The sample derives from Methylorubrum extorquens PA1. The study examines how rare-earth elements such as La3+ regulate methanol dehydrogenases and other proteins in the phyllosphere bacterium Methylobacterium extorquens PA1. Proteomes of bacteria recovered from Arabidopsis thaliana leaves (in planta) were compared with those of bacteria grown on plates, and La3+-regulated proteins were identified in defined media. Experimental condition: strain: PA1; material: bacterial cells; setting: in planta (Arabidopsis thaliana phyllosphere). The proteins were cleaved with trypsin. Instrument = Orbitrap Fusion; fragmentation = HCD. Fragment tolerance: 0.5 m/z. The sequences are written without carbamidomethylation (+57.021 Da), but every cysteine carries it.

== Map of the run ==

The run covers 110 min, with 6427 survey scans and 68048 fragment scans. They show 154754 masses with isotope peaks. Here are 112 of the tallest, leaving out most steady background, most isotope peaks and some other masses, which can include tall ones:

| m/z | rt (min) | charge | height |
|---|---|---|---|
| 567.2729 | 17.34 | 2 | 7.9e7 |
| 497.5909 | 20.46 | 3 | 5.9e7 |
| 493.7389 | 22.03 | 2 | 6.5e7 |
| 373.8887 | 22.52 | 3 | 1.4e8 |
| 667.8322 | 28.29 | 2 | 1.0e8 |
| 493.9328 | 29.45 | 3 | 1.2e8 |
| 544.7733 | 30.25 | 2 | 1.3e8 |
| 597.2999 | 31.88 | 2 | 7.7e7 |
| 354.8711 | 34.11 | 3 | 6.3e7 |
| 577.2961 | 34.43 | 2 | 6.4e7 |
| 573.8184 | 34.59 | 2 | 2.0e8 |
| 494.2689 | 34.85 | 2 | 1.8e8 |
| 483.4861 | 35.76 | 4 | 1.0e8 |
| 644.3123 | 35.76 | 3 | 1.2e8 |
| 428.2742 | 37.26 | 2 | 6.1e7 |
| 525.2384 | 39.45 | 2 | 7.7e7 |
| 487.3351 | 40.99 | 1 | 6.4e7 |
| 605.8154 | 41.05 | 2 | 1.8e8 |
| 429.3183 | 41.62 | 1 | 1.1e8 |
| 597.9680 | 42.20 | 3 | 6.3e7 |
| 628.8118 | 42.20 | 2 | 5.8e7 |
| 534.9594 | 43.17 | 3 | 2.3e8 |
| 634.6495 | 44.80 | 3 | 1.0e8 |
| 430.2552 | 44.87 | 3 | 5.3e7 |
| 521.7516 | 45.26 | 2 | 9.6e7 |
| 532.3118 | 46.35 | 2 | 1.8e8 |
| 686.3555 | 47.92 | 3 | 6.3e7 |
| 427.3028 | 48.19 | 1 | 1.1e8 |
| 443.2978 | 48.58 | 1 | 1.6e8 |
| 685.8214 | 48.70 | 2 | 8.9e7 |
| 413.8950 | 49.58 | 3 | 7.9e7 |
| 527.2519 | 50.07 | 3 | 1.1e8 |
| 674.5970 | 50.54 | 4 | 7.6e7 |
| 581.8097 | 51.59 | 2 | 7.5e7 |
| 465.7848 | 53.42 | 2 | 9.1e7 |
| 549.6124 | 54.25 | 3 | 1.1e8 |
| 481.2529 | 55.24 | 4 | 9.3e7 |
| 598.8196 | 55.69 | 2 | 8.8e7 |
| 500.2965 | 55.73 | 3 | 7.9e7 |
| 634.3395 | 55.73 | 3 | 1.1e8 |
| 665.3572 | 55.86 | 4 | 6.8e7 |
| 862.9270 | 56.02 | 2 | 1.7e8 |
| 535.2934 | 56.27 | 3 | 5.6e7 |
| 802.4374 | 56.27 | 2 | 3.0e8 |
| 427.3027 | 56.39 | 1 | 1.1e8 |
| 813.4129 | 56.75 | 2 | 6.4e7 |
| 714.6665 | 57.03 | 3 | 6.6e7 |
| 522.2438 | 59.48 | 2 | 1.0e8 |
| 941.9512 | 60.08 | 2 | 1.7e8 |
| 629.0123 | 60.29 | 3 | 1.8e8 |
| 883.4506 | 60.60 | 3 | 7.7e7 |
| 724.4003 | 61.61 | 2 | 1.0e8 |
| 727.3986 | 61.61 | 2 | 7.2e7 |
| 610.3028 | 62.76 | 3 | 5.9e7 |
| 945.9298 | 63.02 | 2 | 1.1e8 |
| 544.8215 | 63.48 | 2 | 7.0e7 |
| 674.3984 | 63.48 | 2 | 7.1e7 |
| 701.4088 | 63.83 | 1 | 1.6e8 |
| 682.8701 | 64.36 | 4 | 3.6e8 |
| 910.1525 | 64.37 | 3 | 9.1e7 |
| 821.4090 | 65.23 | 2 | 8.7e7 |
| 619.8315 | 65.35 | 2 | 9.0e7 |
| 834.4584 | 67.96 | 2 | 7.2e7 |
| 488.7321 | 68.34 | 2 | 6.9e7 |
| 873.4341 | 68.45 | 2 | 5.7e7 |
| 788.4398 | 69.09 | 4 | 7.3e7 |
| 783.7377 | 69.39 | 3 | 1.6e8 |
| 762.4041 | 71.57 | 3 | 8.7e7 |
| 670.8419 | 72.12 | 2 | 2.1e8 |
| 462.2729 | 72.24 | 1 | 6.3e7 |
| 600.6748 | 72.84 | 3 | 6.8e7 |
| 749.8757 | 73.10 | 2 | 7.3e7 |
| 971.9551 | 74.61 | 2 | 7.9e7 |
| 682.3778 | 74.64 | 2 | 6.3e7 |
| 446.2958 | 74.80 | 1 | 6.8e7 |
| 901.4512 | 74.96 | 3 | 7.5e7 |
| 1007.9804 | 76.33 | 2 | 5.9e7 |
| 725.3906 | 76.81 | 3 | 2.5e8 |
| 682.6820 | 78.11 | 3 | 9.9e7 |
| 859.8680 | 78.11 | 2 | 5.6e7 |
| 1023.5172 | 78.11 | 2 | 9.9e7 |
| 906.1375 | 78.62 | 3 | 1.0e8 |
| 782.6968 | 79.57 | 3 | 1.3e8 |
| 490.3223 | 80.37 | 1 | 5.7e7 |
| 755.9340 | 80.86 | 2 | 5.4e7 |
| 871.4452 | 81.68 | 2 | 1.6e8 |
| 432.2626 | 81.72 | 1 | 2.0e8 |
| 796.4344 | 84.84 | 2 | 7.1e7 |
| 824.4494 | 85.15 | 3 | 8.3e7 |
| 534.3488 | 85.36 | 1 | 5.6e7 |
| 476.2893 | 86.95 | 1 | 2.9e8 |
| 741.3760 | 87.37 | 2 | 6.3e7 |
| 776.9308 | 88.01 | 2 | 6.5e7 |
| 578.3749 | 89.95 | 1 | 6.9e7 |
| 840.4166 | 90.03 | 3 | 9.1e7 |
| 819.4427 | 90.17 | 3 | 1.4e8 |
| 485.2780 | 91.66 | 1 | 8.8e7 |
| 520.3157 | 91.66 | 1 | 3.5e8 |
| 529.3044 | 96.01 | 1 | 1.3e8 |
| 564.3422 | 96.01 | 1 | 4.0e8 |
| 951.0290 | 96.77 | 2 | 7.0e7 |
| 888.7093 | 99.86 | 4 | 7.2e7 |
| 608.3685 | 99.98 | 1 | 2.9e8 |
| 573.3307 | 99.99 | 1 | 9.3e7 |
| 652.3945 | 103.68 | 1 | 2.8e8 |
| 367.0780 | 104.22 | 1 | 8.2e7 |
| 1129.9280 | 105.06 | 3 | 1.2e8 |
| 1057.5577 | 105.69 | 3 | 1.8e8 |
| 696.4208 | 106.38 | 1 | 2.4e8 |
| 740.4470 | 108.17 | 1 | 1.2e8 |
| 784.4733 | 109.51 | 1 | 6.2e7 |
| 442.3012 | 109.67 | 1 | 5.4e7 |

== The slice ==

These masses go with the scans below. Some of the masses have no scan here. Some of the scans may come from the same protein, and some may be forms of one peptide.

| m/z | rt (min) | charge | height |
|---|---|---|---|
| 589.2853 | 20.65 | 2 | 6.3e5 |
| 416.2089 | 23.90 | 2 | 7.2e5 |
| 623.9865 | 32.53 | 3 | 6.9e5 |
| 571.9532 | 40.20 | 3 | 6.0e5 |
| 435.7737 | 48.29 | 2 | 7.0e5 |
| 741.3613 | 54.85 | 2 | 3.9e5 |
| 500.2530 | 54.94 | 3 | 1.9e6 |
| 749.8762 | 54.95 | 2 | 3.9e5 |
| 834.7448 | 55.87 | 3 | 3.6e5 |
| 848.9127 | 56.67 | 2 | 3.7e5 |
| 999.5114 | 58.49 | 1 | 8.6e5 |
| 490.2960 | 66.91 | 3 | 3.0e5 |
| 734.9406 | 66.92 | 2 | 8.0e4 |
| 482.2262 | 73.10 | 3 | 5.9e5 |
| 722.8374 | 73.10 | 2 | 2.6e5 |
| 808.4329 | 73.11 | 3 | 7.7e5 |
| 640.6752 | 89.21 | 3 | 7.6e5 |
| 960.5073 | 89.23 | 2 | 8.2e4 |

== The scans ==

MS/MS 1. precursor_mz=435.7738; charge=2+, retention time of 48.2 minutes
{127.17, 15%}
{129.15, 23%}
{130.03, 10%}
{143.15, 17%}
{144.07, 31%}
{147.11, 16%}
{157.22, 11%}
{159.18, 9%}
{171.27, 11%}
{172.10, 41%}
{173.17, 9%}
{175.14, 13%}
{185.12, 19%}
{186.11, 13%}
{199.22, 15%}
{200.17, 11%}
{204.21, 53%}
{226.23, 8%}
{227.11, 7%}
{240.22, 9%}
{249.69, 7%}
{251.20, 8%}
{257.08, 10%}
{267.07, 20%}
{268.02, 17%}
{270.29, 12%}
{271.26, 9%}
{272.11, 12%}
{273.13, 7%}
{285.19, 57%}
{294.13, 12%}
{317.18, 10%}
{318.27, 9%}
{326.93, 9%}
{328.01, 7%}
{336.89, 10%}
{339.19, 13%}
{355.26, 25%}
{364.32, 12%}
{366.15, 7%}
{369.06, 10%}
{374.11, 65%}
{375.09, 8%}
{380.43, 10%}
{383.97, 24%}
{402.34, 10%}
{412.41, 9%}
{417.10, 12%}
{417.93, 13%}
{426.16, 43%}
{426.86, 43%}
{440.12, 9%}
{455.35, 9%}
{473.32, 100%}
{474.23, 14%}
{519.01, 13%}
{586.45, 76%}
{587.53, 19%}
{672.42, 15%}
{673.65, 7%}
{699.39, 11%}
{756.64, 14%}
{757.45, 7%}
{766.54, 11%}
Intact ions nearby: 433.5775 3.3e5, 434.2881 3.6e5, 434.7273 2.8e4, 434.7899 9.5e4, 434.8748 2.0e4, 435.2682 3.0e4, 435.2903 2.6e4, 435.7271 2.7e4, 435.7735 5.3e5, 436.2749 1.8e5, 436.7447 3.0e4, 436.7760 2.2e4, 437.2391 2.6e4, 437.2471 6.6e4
Peptide matches:
1) NGLIVGIGK (0.99)
Source protein: Urease subunit alpha (ureC, B7KRY2, Methylorubrum extorquens)
Assigned peaks:
  147.11 y1
  204.21 y2
  317.18 y3
  374.11 y4
  473.32 y5
  586.45 y6
  699.39 y7
  756.64 y8
  172.10 b2
  285.19 b3
  129.15 y1-H2O
  267.07 b3-H2O
  144.07 a2
  426.86 parent-H2O 2+
  375.09 y4 isotope
  474.23 y5 isotope
  587.53 y6 isotope
  757.45 y8 isotope

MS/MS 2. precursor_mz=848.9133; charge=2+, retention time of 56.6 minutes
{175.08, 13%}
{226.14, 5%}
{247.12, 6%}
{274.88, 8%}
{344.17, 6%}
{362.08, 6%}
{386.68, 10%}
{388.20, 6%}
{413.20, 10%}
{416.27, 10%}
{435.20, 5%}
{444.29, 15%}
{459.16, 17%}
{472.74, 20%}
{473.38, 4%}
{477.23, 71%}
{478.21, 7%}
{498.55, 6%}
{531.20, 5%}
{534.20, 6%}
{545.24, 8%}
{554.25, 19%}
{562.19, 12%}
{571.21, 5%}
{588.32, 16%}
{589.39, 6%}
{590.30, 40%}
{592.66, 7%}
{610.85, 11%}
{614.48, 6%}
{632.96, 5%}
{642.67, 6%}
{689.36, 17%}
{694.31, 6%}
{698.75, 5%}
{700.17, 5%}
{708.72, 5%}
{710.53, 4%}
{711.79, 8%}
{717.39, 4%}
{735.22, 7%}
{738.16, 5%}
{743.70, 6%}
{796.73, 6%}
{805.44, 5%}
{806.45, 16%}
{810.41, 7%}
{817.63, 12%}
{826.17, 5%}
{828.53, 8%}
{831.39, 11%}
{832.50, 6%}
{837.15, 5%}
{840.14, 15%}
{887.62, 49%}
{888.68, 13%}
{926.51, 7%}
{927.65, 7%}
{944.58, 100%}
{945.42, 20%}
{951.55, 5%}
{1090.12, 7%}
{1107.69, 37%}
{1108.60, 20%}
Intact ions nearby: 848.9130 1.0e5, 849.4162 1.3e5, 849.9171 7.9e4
Peptide matches:
1) (pyro)-QYSDLYGPTTGDKIR (0.99)
Source protein: Urease subunit alpha (ureC, B7KRY2, Methylorubrum extorquens)
Assigned peaks:
  175.08 y1
  416.27 y3
  531.20 y4
  588.32 y5
  689.36 y6
  887.62 y8
  444.29 y8 2+
  944.58 y9
  472.74 y9 2+
  1107.69 y10
  554.25 y10 2+
  610.85 y11 2+
  274.88 b2
  362.08 b3
  477.23 b4
  590.30 b5
  810.41 b7
  926.51 y9-H2O
  927.65 y9-NH3
  344.17 b3-H2O
  459.16 b4-H2O
  735.22 b6-H2O
  247.12 a2
  562.19 a5
  840.14 parent-H2O 2+
  478.21 b4 isotope
  589.39 y5 isotope
  888.68 y8 isotope
  945.42 y9 isotope
  1108.60 y10 isotope

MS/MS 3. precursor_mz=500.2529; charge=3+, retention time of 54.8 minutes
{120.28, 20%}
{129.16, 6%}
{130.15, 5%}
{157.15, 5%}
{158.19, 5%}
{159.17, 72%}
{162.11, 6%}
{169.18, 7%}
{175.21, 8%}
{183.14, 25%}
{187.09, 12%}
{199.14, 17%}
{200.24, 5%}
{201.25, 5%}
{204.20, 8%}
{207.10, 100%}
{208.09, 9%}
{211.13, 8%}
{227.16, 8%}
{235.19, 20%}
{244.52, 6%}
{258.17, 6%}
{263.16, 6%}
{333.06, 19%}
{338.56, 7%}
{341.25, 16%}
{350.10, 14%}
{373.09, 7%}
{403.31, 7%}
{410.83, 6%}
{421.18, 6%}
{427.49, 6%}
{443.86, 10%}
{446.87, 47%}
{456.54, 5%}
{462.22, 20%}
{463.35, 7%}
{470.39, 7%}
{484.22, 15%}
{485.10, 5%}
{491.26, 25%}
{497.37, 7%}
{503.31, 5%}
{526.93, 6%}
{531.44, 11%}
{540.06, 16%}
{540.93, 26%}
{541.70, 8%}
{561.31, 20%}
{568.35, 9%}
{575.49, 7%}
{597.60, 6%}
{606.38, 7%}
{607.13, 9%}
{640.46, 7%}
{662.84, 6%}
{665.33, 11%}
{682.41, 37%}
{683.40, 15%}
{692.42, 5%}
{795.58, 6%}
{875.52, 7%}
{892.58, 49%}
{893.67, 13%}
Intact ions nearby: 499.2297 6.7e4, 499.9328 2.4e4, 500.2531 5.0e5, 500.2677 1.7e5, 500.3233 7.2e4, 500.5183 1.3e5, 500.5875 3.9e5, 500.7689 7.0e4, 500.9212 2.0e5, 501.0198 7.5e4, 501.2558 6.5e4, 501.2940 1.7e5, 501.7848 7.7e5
Peptide matches:
1) SFDAWPINAGVHGK (0.99)
Source protein: Urease subunit alpha (ureC, B7KRY2, Methylorubrum extorquens)
Assigned peaks:
  204.20 y2
  341.25 y3
  497.37 y5
  568.35 y6
  682.41 y7
  795.58 y8
  892.58 y9
  446.87 y9 2+
  540.06 y10 2+
  575.49 y11 2+
  235.19 b2
  350.10 b3
  421.18 b4
  211.13 b4 2+
  129.16 y1-H2O
  187.09 y2-NH3
  665.33 y7-NH3
  875.52 y9-NH3
  207.10 a2
  159.17 W immonium
  683.40 y7 isotope
  893.67 y9 isotope

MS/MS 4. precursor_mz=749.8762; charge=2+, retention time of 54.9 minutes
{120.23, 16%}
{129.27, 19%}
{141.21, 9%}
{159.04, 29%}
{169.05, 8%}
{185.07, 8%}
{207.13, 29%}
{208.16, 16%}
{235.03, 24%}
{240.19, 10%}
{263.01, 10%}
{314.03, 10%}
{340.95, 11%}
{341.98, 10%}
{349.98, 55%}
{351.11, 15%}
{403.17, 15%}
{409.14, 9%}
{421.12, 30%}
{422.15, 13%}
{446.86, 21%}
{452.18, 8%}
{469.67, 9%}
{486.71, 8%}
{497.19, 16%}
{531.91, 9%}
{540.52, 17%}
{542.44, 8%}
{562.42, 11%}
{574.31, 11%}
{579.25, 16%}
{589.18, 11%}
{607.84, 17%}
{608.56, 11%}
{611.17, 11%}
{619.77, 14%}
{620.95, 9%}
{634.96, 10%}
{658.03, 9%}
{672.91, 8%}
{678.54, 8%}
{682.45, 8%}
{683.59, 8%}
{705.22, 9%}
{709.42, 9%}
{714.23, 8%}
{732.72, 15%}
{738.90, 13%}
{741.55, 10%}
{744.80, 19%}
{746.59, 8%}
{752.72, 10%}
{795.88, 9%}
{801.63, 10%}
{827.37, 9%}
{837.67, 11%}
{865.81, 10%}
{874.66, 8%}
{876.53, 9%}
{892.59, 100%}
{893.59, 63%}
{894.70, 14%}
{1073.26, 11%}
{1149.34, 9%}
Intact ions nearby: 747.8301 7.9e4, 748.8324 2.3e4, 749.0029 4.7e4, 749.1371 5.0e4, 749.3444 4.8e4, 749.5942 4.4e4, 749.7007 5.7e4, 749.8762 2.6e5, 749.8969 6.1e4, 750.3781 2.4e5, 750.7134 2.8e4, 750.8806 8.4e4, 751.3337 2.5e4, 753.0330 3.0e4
The same neutral mass as scan 3, at another charge and at about the same time. Shared peaks include that scan's b2, b3, b4, y5, y9 and y9 2+.
Peptide matches:
1) SFDAWPINAGVHGK (0.99)
Source protein: Urease subunit alpha (ureC, B7KRY2, Methylorubrum extorquens)
Assigned peaks:
  497.19 y5
  892.59 y9
  446.86 y9 2+
  235.03 b2
  349.98 b3
  421.12 b4
  403.17 b4-H2O
  589.18 b5-H2O
  207.13 a2
  579.25 a5
  159.04 W immonium
  351.11 b3 isotope
  893.59 y9 isotope

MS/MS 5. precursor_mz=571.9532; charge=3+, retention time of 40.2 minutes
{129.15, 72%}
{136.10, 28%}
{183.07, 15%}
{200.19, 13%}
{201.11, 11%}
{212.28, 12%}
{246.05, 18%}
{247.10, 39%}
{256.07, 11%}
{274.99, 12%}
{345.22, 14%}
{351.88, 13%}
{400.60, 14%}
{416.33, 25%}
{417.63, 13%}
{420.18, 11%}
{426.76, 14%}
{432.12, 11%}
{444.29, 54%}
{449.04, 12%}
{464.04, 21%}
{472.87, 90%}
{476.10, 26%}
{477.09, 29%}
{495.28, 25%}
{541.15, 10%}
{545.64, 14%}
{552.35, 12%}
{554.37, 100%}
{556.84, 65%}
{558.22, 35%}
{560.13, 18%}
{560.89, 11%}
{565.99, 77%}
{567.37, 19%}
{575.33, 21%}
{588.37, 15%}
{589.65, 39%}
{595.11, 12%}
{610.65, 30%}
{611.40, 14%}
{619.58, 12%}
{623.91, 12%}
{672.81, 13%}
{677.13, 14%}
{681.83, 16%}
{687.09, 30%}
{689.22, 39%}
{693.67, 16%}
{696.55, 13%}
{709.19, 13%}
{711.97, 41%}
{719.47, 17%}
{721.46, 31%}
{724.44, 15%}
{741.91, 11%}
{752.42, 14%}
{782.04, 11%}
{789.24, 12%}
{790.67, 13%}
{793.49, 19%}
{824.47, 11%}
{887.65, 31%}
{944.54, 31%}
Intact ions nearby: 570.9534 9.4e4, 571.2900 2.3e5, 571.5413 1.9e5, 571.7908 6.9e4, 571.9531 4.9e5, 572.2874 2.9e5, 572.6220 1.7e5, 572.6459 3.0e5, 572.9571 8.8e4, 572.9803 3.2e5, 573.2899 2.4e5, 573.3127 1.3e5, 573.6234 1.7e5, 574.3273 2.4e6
Relative to scan 2, the neutral mass is about 17.03 Da heavier. The peaks in common include that scan's y5, y6, y8, y8 2+, y9, y9 2+, y10 2+ and y11 2+.
Peptide matches:
1) QYSDLYGPTTGDKIR (0.99)
Source protein: Urease subunit alpha (ureC, B7KRY2, Methylorubrum extorquens)
Assigned peaks:
  416.33 y3
  588.37 y5
  689.22 y6
  887.65 y8
  444.29 y8 2+
  944.54 y9
  472.87 y9 2+
  554.37 y10 2+
  610.65 y11 2+
  711.97 y13 2+
  793.49 y14 2+
  477.09 b4-NH3
  752.42 b6-H2O
  565.99 parent-H2O 3+
  136.10 Y immonium

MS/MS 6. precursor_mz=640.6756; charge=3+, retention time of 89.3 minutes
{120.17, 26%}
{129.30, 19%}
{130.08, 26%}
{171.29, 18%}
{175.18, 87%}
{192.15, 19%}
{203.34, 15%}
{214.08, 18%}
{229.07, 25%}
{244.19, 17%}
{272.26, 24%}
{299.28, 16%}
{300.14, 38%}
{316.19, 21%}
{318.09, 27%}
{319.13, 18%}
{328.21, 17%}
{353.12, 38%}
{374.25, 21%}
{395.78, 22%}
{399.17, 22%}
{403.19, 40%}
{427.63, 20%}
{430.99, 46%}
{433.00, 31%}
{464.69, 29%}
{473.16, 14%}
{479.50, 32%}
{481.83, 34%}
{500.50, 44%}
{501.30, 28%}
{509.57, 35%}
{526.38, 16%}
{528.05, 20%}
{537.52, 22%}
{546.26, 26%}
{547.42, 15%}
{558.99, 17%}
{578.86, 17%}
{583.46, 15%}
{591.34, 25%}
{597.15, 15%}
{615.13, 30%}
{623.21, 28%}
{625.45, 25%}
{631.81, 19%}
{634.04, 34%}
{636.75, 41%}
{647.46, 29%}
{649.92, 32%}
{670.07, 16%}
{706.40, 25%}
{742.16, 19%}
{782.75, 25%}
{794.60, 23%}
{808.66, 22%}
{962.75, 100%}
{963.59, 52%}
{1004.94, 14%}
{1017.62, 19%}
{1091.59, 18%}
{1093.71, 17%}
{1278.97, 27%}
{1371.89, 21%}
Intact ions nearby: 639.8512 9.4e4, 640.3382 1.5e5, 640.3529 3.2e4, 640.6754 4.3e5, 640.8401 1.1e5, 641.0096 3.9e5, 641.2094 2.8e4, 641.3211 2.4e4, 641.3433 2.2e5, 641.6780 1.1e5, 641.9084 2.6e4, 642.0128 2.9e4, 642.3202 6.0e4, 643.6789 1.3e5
Peptide matches:
1) MADLVLWEPAFFGAKPK (0.99)
Source protein: Urease subunit alpha (ureC, B7KRY2, Methylorubrum extorquens)
Assigned peaks:
  244.19 y2
  500.50 y5
  647.46 y6
  794.60 y7
  433.00 y8 2+
  962.75 y9
  481.83 y9 2+
  1091.59 y10
  546.26 y10 2+
  464.69 y12 3+
  597.15 y16 3+
  203.34 b2
  318.09 b3
  479.50 b8 2+
  130.08 y1-NH3
  537.52 y10-H2O 2+
  300.14 b3-H2O
  625.45 b6-H2O
  175.18 a2
  120.17 F immonium
  963.59 y9 isotope

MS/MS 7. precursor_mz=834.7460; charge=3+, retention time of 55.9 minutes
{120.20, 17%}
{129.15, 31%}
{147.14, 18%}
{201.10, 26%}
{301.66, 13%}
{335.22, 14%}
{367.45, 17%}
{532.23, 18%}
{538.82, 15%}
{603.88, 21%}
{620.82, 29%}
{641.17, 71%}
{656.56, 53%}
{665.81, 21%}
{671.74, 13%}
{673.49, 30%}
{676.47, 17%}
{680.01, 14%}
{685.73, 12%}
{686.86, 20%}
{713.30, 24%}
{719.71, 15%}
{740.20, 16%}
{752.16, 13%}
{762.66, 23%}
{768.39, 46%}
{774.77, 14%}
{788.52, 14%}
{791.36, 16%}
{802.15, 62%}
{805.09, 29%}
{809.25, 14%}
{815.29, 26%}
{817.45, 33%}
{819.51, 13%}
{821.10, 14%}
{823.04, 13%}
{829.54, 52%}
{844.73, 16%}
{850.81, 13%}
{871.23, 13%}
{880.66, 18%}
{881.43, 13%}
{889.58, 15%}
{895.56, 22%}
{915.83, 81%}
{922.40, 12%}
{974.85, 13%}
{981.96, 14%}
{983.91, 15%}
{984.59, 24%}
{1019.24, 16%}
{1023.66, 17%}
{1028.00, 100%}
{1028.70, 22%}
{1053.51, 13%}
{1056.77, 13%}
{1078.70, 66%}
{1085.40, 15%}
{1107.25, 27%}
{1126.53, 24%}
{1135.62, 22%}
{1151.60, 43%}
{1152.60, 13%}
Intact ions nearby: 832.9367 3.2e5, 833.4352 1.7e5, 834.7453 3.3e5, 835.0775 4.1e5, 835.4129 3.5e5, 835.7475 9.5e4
Peptide matches:
1) VTFTSHAAYEDGIVDRYELTSK (0.99)
Source protein: Urease subunit alpha (ureC, B7KRY2, Methylorubrum extorquens)
Assigned peaks:
  147.14 y1
  335.22 y3
  740.20 y6
  641.17 y11 2+
  844.73 y14 2+
  915.83 y16 2+
  983.91 y17 2+
  656.56 y17 3+
  1151.60 y20 2+
  768.39 y20 3+
  802.15 y21 3+
  201.10 b2
  815.29 b8
  129.15 y1-H2O
  120.20 F immonium

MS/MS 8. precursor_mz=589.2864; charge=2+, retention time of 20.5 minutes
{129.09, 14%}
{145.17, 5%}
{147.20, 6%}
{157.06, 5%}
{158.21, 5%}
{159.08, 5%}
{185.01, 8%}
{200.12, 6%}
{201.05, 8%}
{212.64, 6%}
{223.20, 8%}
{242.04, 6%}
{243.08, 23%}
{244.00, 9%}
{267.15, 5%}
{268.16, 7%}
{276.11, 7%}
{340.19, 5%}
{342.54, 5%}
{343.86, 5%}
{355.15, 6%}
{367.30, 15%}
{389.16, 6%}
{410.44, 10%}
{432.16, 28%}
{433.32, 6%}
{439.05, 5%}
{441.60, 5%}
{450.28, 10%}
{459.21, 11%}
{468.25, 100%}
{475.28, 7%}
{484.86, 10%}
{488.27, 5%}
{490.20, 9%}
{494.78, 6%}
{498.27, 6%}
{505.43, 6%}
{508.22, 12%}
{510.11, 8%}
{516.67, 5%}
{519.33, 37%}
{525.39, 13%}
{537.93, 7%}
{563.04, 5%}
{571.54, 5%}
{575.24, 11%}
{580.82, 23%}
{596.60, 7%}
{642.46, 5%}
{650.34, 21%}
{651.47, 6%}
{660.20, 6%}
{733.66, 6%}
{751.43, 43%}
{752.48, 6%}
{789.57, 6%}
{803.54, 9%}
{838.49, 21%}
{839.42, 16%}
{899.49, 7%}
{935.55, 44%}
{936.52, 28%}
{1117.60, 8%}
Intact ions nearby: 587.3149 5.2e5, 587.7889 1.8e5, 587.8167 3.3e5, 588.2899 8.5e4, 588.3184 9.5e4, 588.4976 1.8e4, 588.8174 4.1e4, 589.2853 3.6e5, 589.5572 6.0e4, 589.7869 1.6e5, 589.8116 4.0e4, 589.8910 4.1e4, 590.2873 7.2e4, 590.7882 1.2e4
Peptide matches:
1) AGNPSTMSGVTR (0.99)
Source protein: Urease subunit alpha (ureC, B7KRY2, Methylorubrum extorquens)
Assigned peaks:
  276.11 y2
  432.16 y4
  519.33 y5
  650.34 y6
  751.43 y7
  838.49 y8
  935.55 y9
  468.25 y9 2+
  525.39 y10 2+
  129.09 b2
  243.08 b3
  340.19 b4
  157.06 y1-H2O
  158.21 y1-NH3
  367.30 y7-H2O 2+
  433.32 y4 isotope
  651.47 y6 isotope
  752.48 y7 isotope
  936.52 y9 isotope

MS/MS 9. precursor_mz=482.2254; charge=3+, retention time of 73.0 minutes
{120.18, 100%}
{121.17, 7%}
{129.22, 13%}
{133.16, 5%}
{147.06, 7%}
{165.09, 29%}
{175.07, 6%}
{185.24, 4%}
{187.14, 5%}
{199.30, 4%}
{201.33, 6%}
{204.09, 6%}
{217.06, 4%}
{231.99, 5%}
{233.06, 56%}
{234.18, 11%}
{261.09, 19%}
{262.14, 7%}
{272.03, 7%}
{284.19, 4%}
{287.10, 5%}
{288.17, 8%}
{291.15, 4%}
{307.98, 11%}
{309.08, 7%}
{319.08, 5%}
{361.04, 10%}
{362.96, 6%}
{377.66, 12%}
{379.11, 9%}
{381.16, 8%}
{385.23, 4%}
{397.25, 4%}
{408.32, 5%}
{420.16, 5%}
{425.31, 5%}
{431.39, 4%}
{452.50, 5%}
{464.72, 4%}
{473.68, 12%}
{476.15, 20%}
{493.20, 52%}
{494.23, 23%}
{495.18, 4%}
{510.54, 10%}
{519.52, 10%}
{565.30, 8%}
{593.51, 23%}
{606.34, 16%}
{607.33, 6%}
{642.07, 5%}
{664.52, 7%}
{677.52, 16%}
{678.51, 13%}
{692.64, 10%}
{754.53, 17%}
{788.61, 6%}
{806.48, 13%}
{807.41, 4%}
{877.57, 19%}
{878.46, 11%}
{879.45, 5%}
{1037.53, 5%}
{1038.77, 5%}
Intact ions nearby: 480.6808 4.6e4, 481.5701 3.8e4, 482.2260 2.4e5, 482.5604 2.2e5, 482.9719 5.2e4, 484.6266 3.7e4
Relative to scan 5, the neutral mass is about 269.18 Da lighter. Moved by the same mass: scan 5's y3 to 147.06 (y1 here), y5 to 319.08 (y3 here), y6 to 420.16 (y4 here).
Peptide matches:
1) QYSDLYGPTTGDK (0.90)
Source protein: Urease subunit alpha (ureC, B7KRY2, Methylorubrum extorquens)
Assigned peaks:
  147.06 y1
  319.08 y3
  420.16 y4
  261.09 y5 2+
  379.11 b3
  129.22 y1-H2O
  361.04 b3-H2O
  476.15 b4-H2O or y9 2+

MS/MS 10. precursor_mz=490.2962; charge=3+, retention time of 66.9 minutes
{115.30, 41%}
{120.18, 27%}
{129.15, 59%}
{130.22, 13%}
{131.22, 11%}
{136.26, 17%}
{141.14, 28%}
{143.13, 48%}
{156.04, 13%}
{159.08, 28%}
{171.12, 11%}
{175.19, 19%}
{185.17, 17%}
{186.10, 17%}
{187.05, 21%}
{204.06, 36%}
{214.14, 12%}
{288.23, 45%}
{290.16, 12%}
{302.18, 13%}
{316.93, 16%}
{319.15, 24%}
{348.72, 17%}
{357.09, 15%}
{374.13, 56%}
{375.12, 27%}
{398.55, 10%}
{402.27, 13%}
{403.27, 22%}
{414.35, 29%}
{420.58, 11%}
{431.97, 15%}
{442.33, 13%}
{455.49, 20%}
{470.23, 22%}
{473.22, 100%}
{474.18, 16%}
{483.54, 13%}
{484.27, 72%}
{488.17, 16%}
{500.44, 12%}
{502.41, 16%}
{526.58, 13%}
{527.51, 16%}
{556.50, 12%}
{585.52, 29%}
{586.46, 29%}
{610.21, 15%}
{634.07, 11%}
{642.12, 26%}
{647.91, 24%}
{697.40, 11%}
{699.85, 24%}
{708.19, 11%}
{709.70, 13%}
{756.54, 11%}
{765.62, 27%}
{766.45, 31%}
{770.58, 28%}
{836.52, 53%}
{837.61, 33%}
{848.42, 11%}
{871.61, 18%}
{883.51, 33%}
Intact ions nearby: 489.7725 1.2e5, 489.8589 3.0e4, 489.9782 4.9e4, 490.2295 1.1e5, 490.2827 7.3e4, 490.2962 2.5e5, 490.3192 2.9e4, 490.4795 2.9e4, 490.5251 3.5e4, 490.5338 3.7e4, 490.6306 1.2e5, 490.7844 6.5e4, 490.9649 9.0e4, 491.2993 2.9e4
Compared with scan 1, the neutral mass is about 598.33 Da heavier. Shared peaks include that scan's y2, y4, y5, y6 and y8. Moved by the same mass: scan 1's b2 to 770.58 (b8 here), b3 to 883.51 (b9 here).
Peptide matches:
1) ADLGIKN(deam)GLIVGIGK (0.98)
Source protein: Urease subunit alpha (ureC, B7KRY2, Methylorubrum extorquens)
Assigned peaks:
  204.06 y2
  374.13 y4
  473.22 y5
  586.46 y6
  756.54 y8
  871.61 y9
  500.44 y10 2+
  585.52 y12 2+
  642.12 y13 2+
  187.05 b2
  470.23 b5
  770.58 b8
  883.51 b9
  129.15 y1-H2O
  186.10 y2-H2O
  159.08 a2 or y3 2+
  442.33 b9 2+ or a5
  484.27 parent-H2O 3+
  474.18 y5 isotope

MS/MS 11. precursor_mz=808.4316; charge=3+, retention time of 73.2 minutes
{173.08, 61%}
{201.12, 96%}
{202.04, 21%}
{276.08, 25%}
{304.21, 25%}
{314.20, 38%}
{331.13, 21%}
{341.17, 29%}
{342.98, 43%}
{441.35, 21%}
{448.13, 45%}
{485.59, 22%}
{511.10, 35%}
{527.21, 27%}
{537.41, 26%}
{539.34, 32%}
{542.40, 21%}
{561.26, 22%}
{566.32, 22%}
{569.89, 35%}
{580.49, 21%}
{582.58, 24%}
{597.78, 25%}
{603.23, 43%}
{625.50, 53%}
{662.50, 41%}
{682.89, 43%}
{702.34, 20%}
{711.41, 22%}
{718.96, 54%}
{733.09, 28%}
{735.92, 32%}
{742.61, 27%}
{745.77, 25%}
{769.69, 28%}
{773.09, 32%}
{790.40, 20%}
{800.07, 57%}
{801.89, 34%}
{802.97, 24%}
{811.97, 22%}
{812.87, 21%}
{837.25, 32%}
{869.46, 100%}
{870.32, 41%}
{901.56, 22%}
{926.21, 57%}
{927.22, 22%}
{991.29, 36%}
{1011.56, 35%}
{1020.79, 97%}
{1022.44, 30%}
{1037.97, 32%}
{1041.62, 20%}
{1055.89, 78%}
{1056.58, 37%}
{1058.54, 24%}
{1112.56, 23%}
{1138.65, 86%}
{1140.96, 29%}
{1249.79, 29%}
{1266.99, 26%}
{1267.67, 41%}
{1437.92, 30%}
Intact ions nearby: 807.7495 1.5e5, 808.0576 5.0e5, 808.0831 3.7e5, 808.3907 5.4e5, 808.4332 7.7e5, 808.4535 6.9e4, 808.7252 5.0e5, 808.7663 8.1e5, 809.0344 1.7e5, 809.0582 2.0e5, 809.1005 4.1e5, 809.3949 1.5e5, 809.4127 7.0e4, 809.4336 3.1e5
Peptide matches:
1) SLLASTLDGEAVQPVHESLSLTR (0.99)
Source protein: Carotenoid 1,2-hydratase (BK022_22795, A0A1S1P192, Methylorubrum extorquens)
Assigned peaks:
  276.08 y2
  1041.62 y9
  1138.65 y10
  569.89 y10 2+
  718.96 y13 2+
  811.97 y15 2+
  869.46 y16 2+
  926.21 y17 2+
  1055.89 y20 2+
  1112.56 y21 2+
  201.12 b2
  314.20 b3
  1058.54 b11
  173.08 a2

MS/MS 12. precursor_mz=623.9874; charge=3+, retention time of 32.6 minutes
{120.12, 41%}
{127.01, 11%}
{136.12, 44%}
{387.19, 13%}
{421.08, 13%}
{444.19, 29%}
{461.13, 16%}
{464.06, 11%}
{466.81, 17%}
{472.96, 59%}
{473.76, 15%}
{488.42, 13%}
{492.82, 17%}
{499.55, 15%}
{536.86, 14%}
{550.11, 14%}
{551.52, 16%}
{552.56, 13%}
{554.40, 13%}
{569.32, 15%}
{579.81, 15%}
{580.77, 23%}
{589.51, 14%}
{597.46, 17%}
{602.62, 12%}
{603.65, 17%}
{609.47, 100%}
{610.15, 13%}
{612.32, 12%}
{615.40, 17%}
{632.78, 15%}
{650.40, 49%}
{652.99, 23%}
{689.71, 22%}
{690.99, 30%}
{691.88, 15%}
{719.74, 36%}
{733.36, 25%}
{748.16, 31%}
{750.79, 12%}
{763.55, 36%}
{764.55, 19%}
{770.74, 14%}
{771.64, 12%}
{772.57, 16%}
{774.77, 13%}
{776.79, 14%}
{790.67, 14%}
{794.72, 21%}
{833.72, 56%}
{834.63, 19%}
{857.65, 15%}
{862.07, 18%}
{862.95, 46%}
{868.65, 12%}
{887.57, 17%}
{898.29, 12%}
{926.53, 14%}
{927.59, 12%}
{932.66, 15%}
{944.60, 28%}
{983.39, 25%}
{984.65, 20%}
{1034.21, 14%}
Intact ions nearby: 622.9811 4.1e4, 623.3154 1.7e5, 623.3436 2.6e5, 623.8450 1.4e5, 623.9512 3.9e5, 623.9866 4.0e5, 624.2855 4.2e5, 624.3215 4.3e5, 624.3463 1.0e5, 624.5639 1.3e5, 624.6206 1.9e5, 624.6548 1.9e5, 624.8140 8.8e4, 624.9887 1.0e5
Relative to scan 5, this peptide measures about 156.10 Da heavier. Shared peaks include scan 5's y8, y9, y9 2+ and y10 2+.
Peptide matches:
1) RQYSDLYGPTTGDKIR (0.90)
Source protein: Urease subunit alpha (ureC, B7KRY2, Methylorubrum extorquens)
Assigned peaks:
  790.67 y7
  887.57 y8
  944.60 y9
  472.96 y9 2+
  554.40 y10 2+
  857.65 y15 2+
  650.40 b5
  763.55 b6
  926.53 b7
  983.39 b8
  772.57 y7-H2O
  464.06 b7 2+ or y9-H2O 2+
  136.12 Y immonium
  764.55 b6 isotope

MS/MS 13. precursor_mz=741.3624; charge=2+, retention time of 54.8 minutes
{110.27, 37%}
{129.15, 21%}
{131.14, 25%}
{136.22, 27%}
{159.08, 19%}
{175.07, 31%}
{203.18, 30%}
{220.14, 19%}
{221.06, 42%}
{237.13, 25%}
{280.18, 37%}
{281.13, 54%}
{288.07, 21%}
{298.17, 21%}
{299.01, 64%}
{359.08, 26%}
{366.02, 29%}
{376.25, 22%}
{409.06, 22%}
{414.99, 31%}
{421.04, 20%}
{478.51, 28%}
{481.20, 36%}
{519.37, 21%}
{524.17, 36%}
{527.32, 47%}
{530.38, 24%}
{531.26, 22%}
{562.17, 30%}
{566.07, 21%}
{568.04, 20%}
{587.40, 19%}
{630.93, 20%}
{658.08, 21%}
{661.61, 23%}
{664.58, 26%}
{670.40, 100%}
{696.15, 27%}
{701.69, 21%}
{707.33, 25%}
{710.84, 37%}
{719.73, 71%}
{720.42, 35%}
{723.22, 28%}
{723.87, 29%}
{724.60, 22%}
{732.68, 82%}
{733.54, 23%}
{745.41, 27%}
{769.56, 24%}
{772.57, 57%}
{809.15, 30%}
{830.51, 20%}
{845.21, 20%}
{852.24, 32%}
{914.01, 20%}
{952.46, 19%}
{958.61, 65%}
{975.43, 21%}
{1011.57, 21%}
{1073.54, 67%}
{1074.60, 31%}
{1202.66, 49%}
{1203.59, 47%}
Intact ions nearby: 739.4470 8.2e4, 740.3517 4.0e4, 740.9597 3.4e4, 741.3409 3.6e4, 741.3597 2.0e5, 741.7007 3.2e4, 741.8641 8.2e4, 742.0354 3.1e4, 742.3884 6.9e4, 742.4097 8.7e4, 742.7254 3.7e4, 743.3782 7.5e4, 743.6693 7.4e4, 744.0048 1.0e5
Peptide matches:
1) (carb)-VHEDWGSTPAAIR (0.90)
Source protein: Urease subunit alpha (ureC, B7KRY2, Methylorubrum extorquens)
Assigned peaks:
  175.07 y1
  288.07 y2
  359.08 y3
  527.32 y5
  772.57 y8
  958.61 y9
  1073.54 y10
  1202.66 y11
  670.40 y12 2+
  280.18 b2
  409.06 b3
  524.17 b4
  732.68 parent-H2O 2+
  110.27 H immonium
  159.08 W immonium
  1074.60 y10 isotope

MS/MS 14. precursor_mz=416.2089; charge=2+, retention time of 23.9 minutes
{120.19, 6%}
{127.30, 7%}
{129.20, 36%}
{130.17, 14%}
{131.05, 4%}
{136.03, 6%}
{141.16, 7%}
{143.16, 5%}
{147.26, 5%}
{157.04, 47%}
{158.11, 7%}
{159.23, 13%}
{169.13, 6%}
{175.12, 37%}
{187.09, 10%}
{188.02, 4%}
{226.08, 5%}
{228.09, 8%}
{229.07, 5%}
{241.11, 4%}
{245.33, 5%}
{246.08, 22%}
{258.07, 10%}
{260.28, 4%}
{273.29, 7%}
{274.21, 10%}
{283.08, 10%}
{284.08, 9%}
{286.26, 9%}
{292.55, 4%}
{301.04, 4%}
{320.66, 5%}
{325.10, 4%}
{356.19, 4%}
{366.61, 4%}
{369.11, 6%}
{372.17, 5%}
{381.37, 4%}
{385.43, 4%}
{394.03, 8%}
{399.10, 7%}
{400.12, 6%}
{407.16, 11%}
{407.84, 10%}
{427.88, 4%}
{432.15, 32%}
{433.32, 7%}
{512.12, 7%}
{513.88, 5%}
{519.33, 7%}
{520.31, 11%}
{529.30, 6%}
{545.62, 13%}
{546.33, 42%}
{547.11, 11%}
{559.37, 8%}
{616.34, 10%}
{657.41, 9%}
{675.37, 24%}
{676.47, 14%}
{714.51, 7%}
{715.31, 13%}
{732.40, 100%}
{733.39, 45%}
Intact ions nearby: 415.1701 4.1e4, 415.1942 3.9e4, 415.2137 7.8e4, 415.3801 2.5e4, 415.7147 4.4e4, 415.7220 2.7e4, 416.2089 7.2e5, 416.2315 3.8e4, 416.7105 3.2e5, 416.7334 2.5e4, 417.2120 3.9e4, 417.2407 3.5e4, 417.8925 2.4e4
Peptide matches:
1) VGENWAR (0.99)
Source protein: Urease subunit alpha (ureC, B7KRY2, Methylorubrum extorquens)
Assigned peaks:
  175.12 y1
  246.08 y2
  432.15 y3
  546.33 y4
  675.37 y5
  732.40 y6
  157.04 b2
  286.26 b3
  657.41 b6
  228.09 y2-H2O
  529.30 y4-NH3
  715.31 y6-NH3
  129.20 a2
  258.07 a3
  407.16 parent-H2O 2+
  159.23 W immonium
  433.32 y3 isotope
  676.47 y5 isotope
  733.39 y6 isotope

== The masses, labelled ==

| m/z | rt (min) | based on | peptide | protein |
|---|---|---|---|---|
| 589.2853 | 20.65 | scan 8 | AGNPSTMSGVTR | ureC |
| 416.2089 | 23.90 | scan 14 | VGENWAR | ureC |
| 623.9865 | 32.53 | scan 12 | RQYSDLYGPTTGDKIR | ureC |
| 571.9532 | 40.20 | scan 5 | QYSDLYGPTTGDKIR | ureC |
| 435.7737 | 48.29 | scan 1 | NGLIVGIGK | ureC |
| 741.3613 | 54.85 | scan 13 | (carb)-VHEDWGSTPAAIR | ureC |
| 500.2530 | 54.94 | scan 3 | SFDAWPINAGVHGK | ureC |
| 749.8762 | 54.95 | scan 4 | SFDAWPINAGVHGK | ureC |
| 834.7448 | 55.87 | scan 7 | VTFTSHAAYEDGIVDRYELTSK | ureC |
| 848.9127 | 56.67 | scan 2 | (pyro)-QYSDLYGPTTGDKIR | ureC |
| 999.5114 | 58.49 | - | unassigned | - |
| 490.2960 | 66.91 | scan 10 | ADLGIKN(deam)GLIVGIGK | ureC |
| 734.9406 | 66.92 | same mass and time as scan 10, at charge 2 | ADLGIKN(deam)GLIVGIGK | ureC |
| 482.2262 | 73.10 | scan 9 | QYSDLYGPTTGDK | ureC |
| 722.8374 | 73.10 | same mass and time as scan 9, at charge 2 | QYSDLYGPTTGDK | ureC |
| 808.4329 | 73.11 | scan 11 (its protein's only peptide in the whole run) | SLLASTLDGEAVQPVHESLSLTR | Carotenoid 1,2-hydratase (A0A1S1P192) (rests on one peptide) |
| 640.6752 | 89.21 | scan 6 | MADLVLWEPAFFGAKPK | ureC |
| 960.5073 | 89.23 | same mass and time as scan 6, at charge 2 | MADLVLWEPAFFGAKPK | ureC |

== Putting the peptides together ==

- Scans 1, 2, 3, 4, 5, 6, 7, 8, 9, 10, 12, 13 and 14: 11 peptides of Urease subunit alpha (ureC, B7KRY2, Methylorubrum extorquens). These scans cover residues 7-22, 87-113, 188-201, 223-235, 372-378, 434-450 and 494-515 of its 572 residues.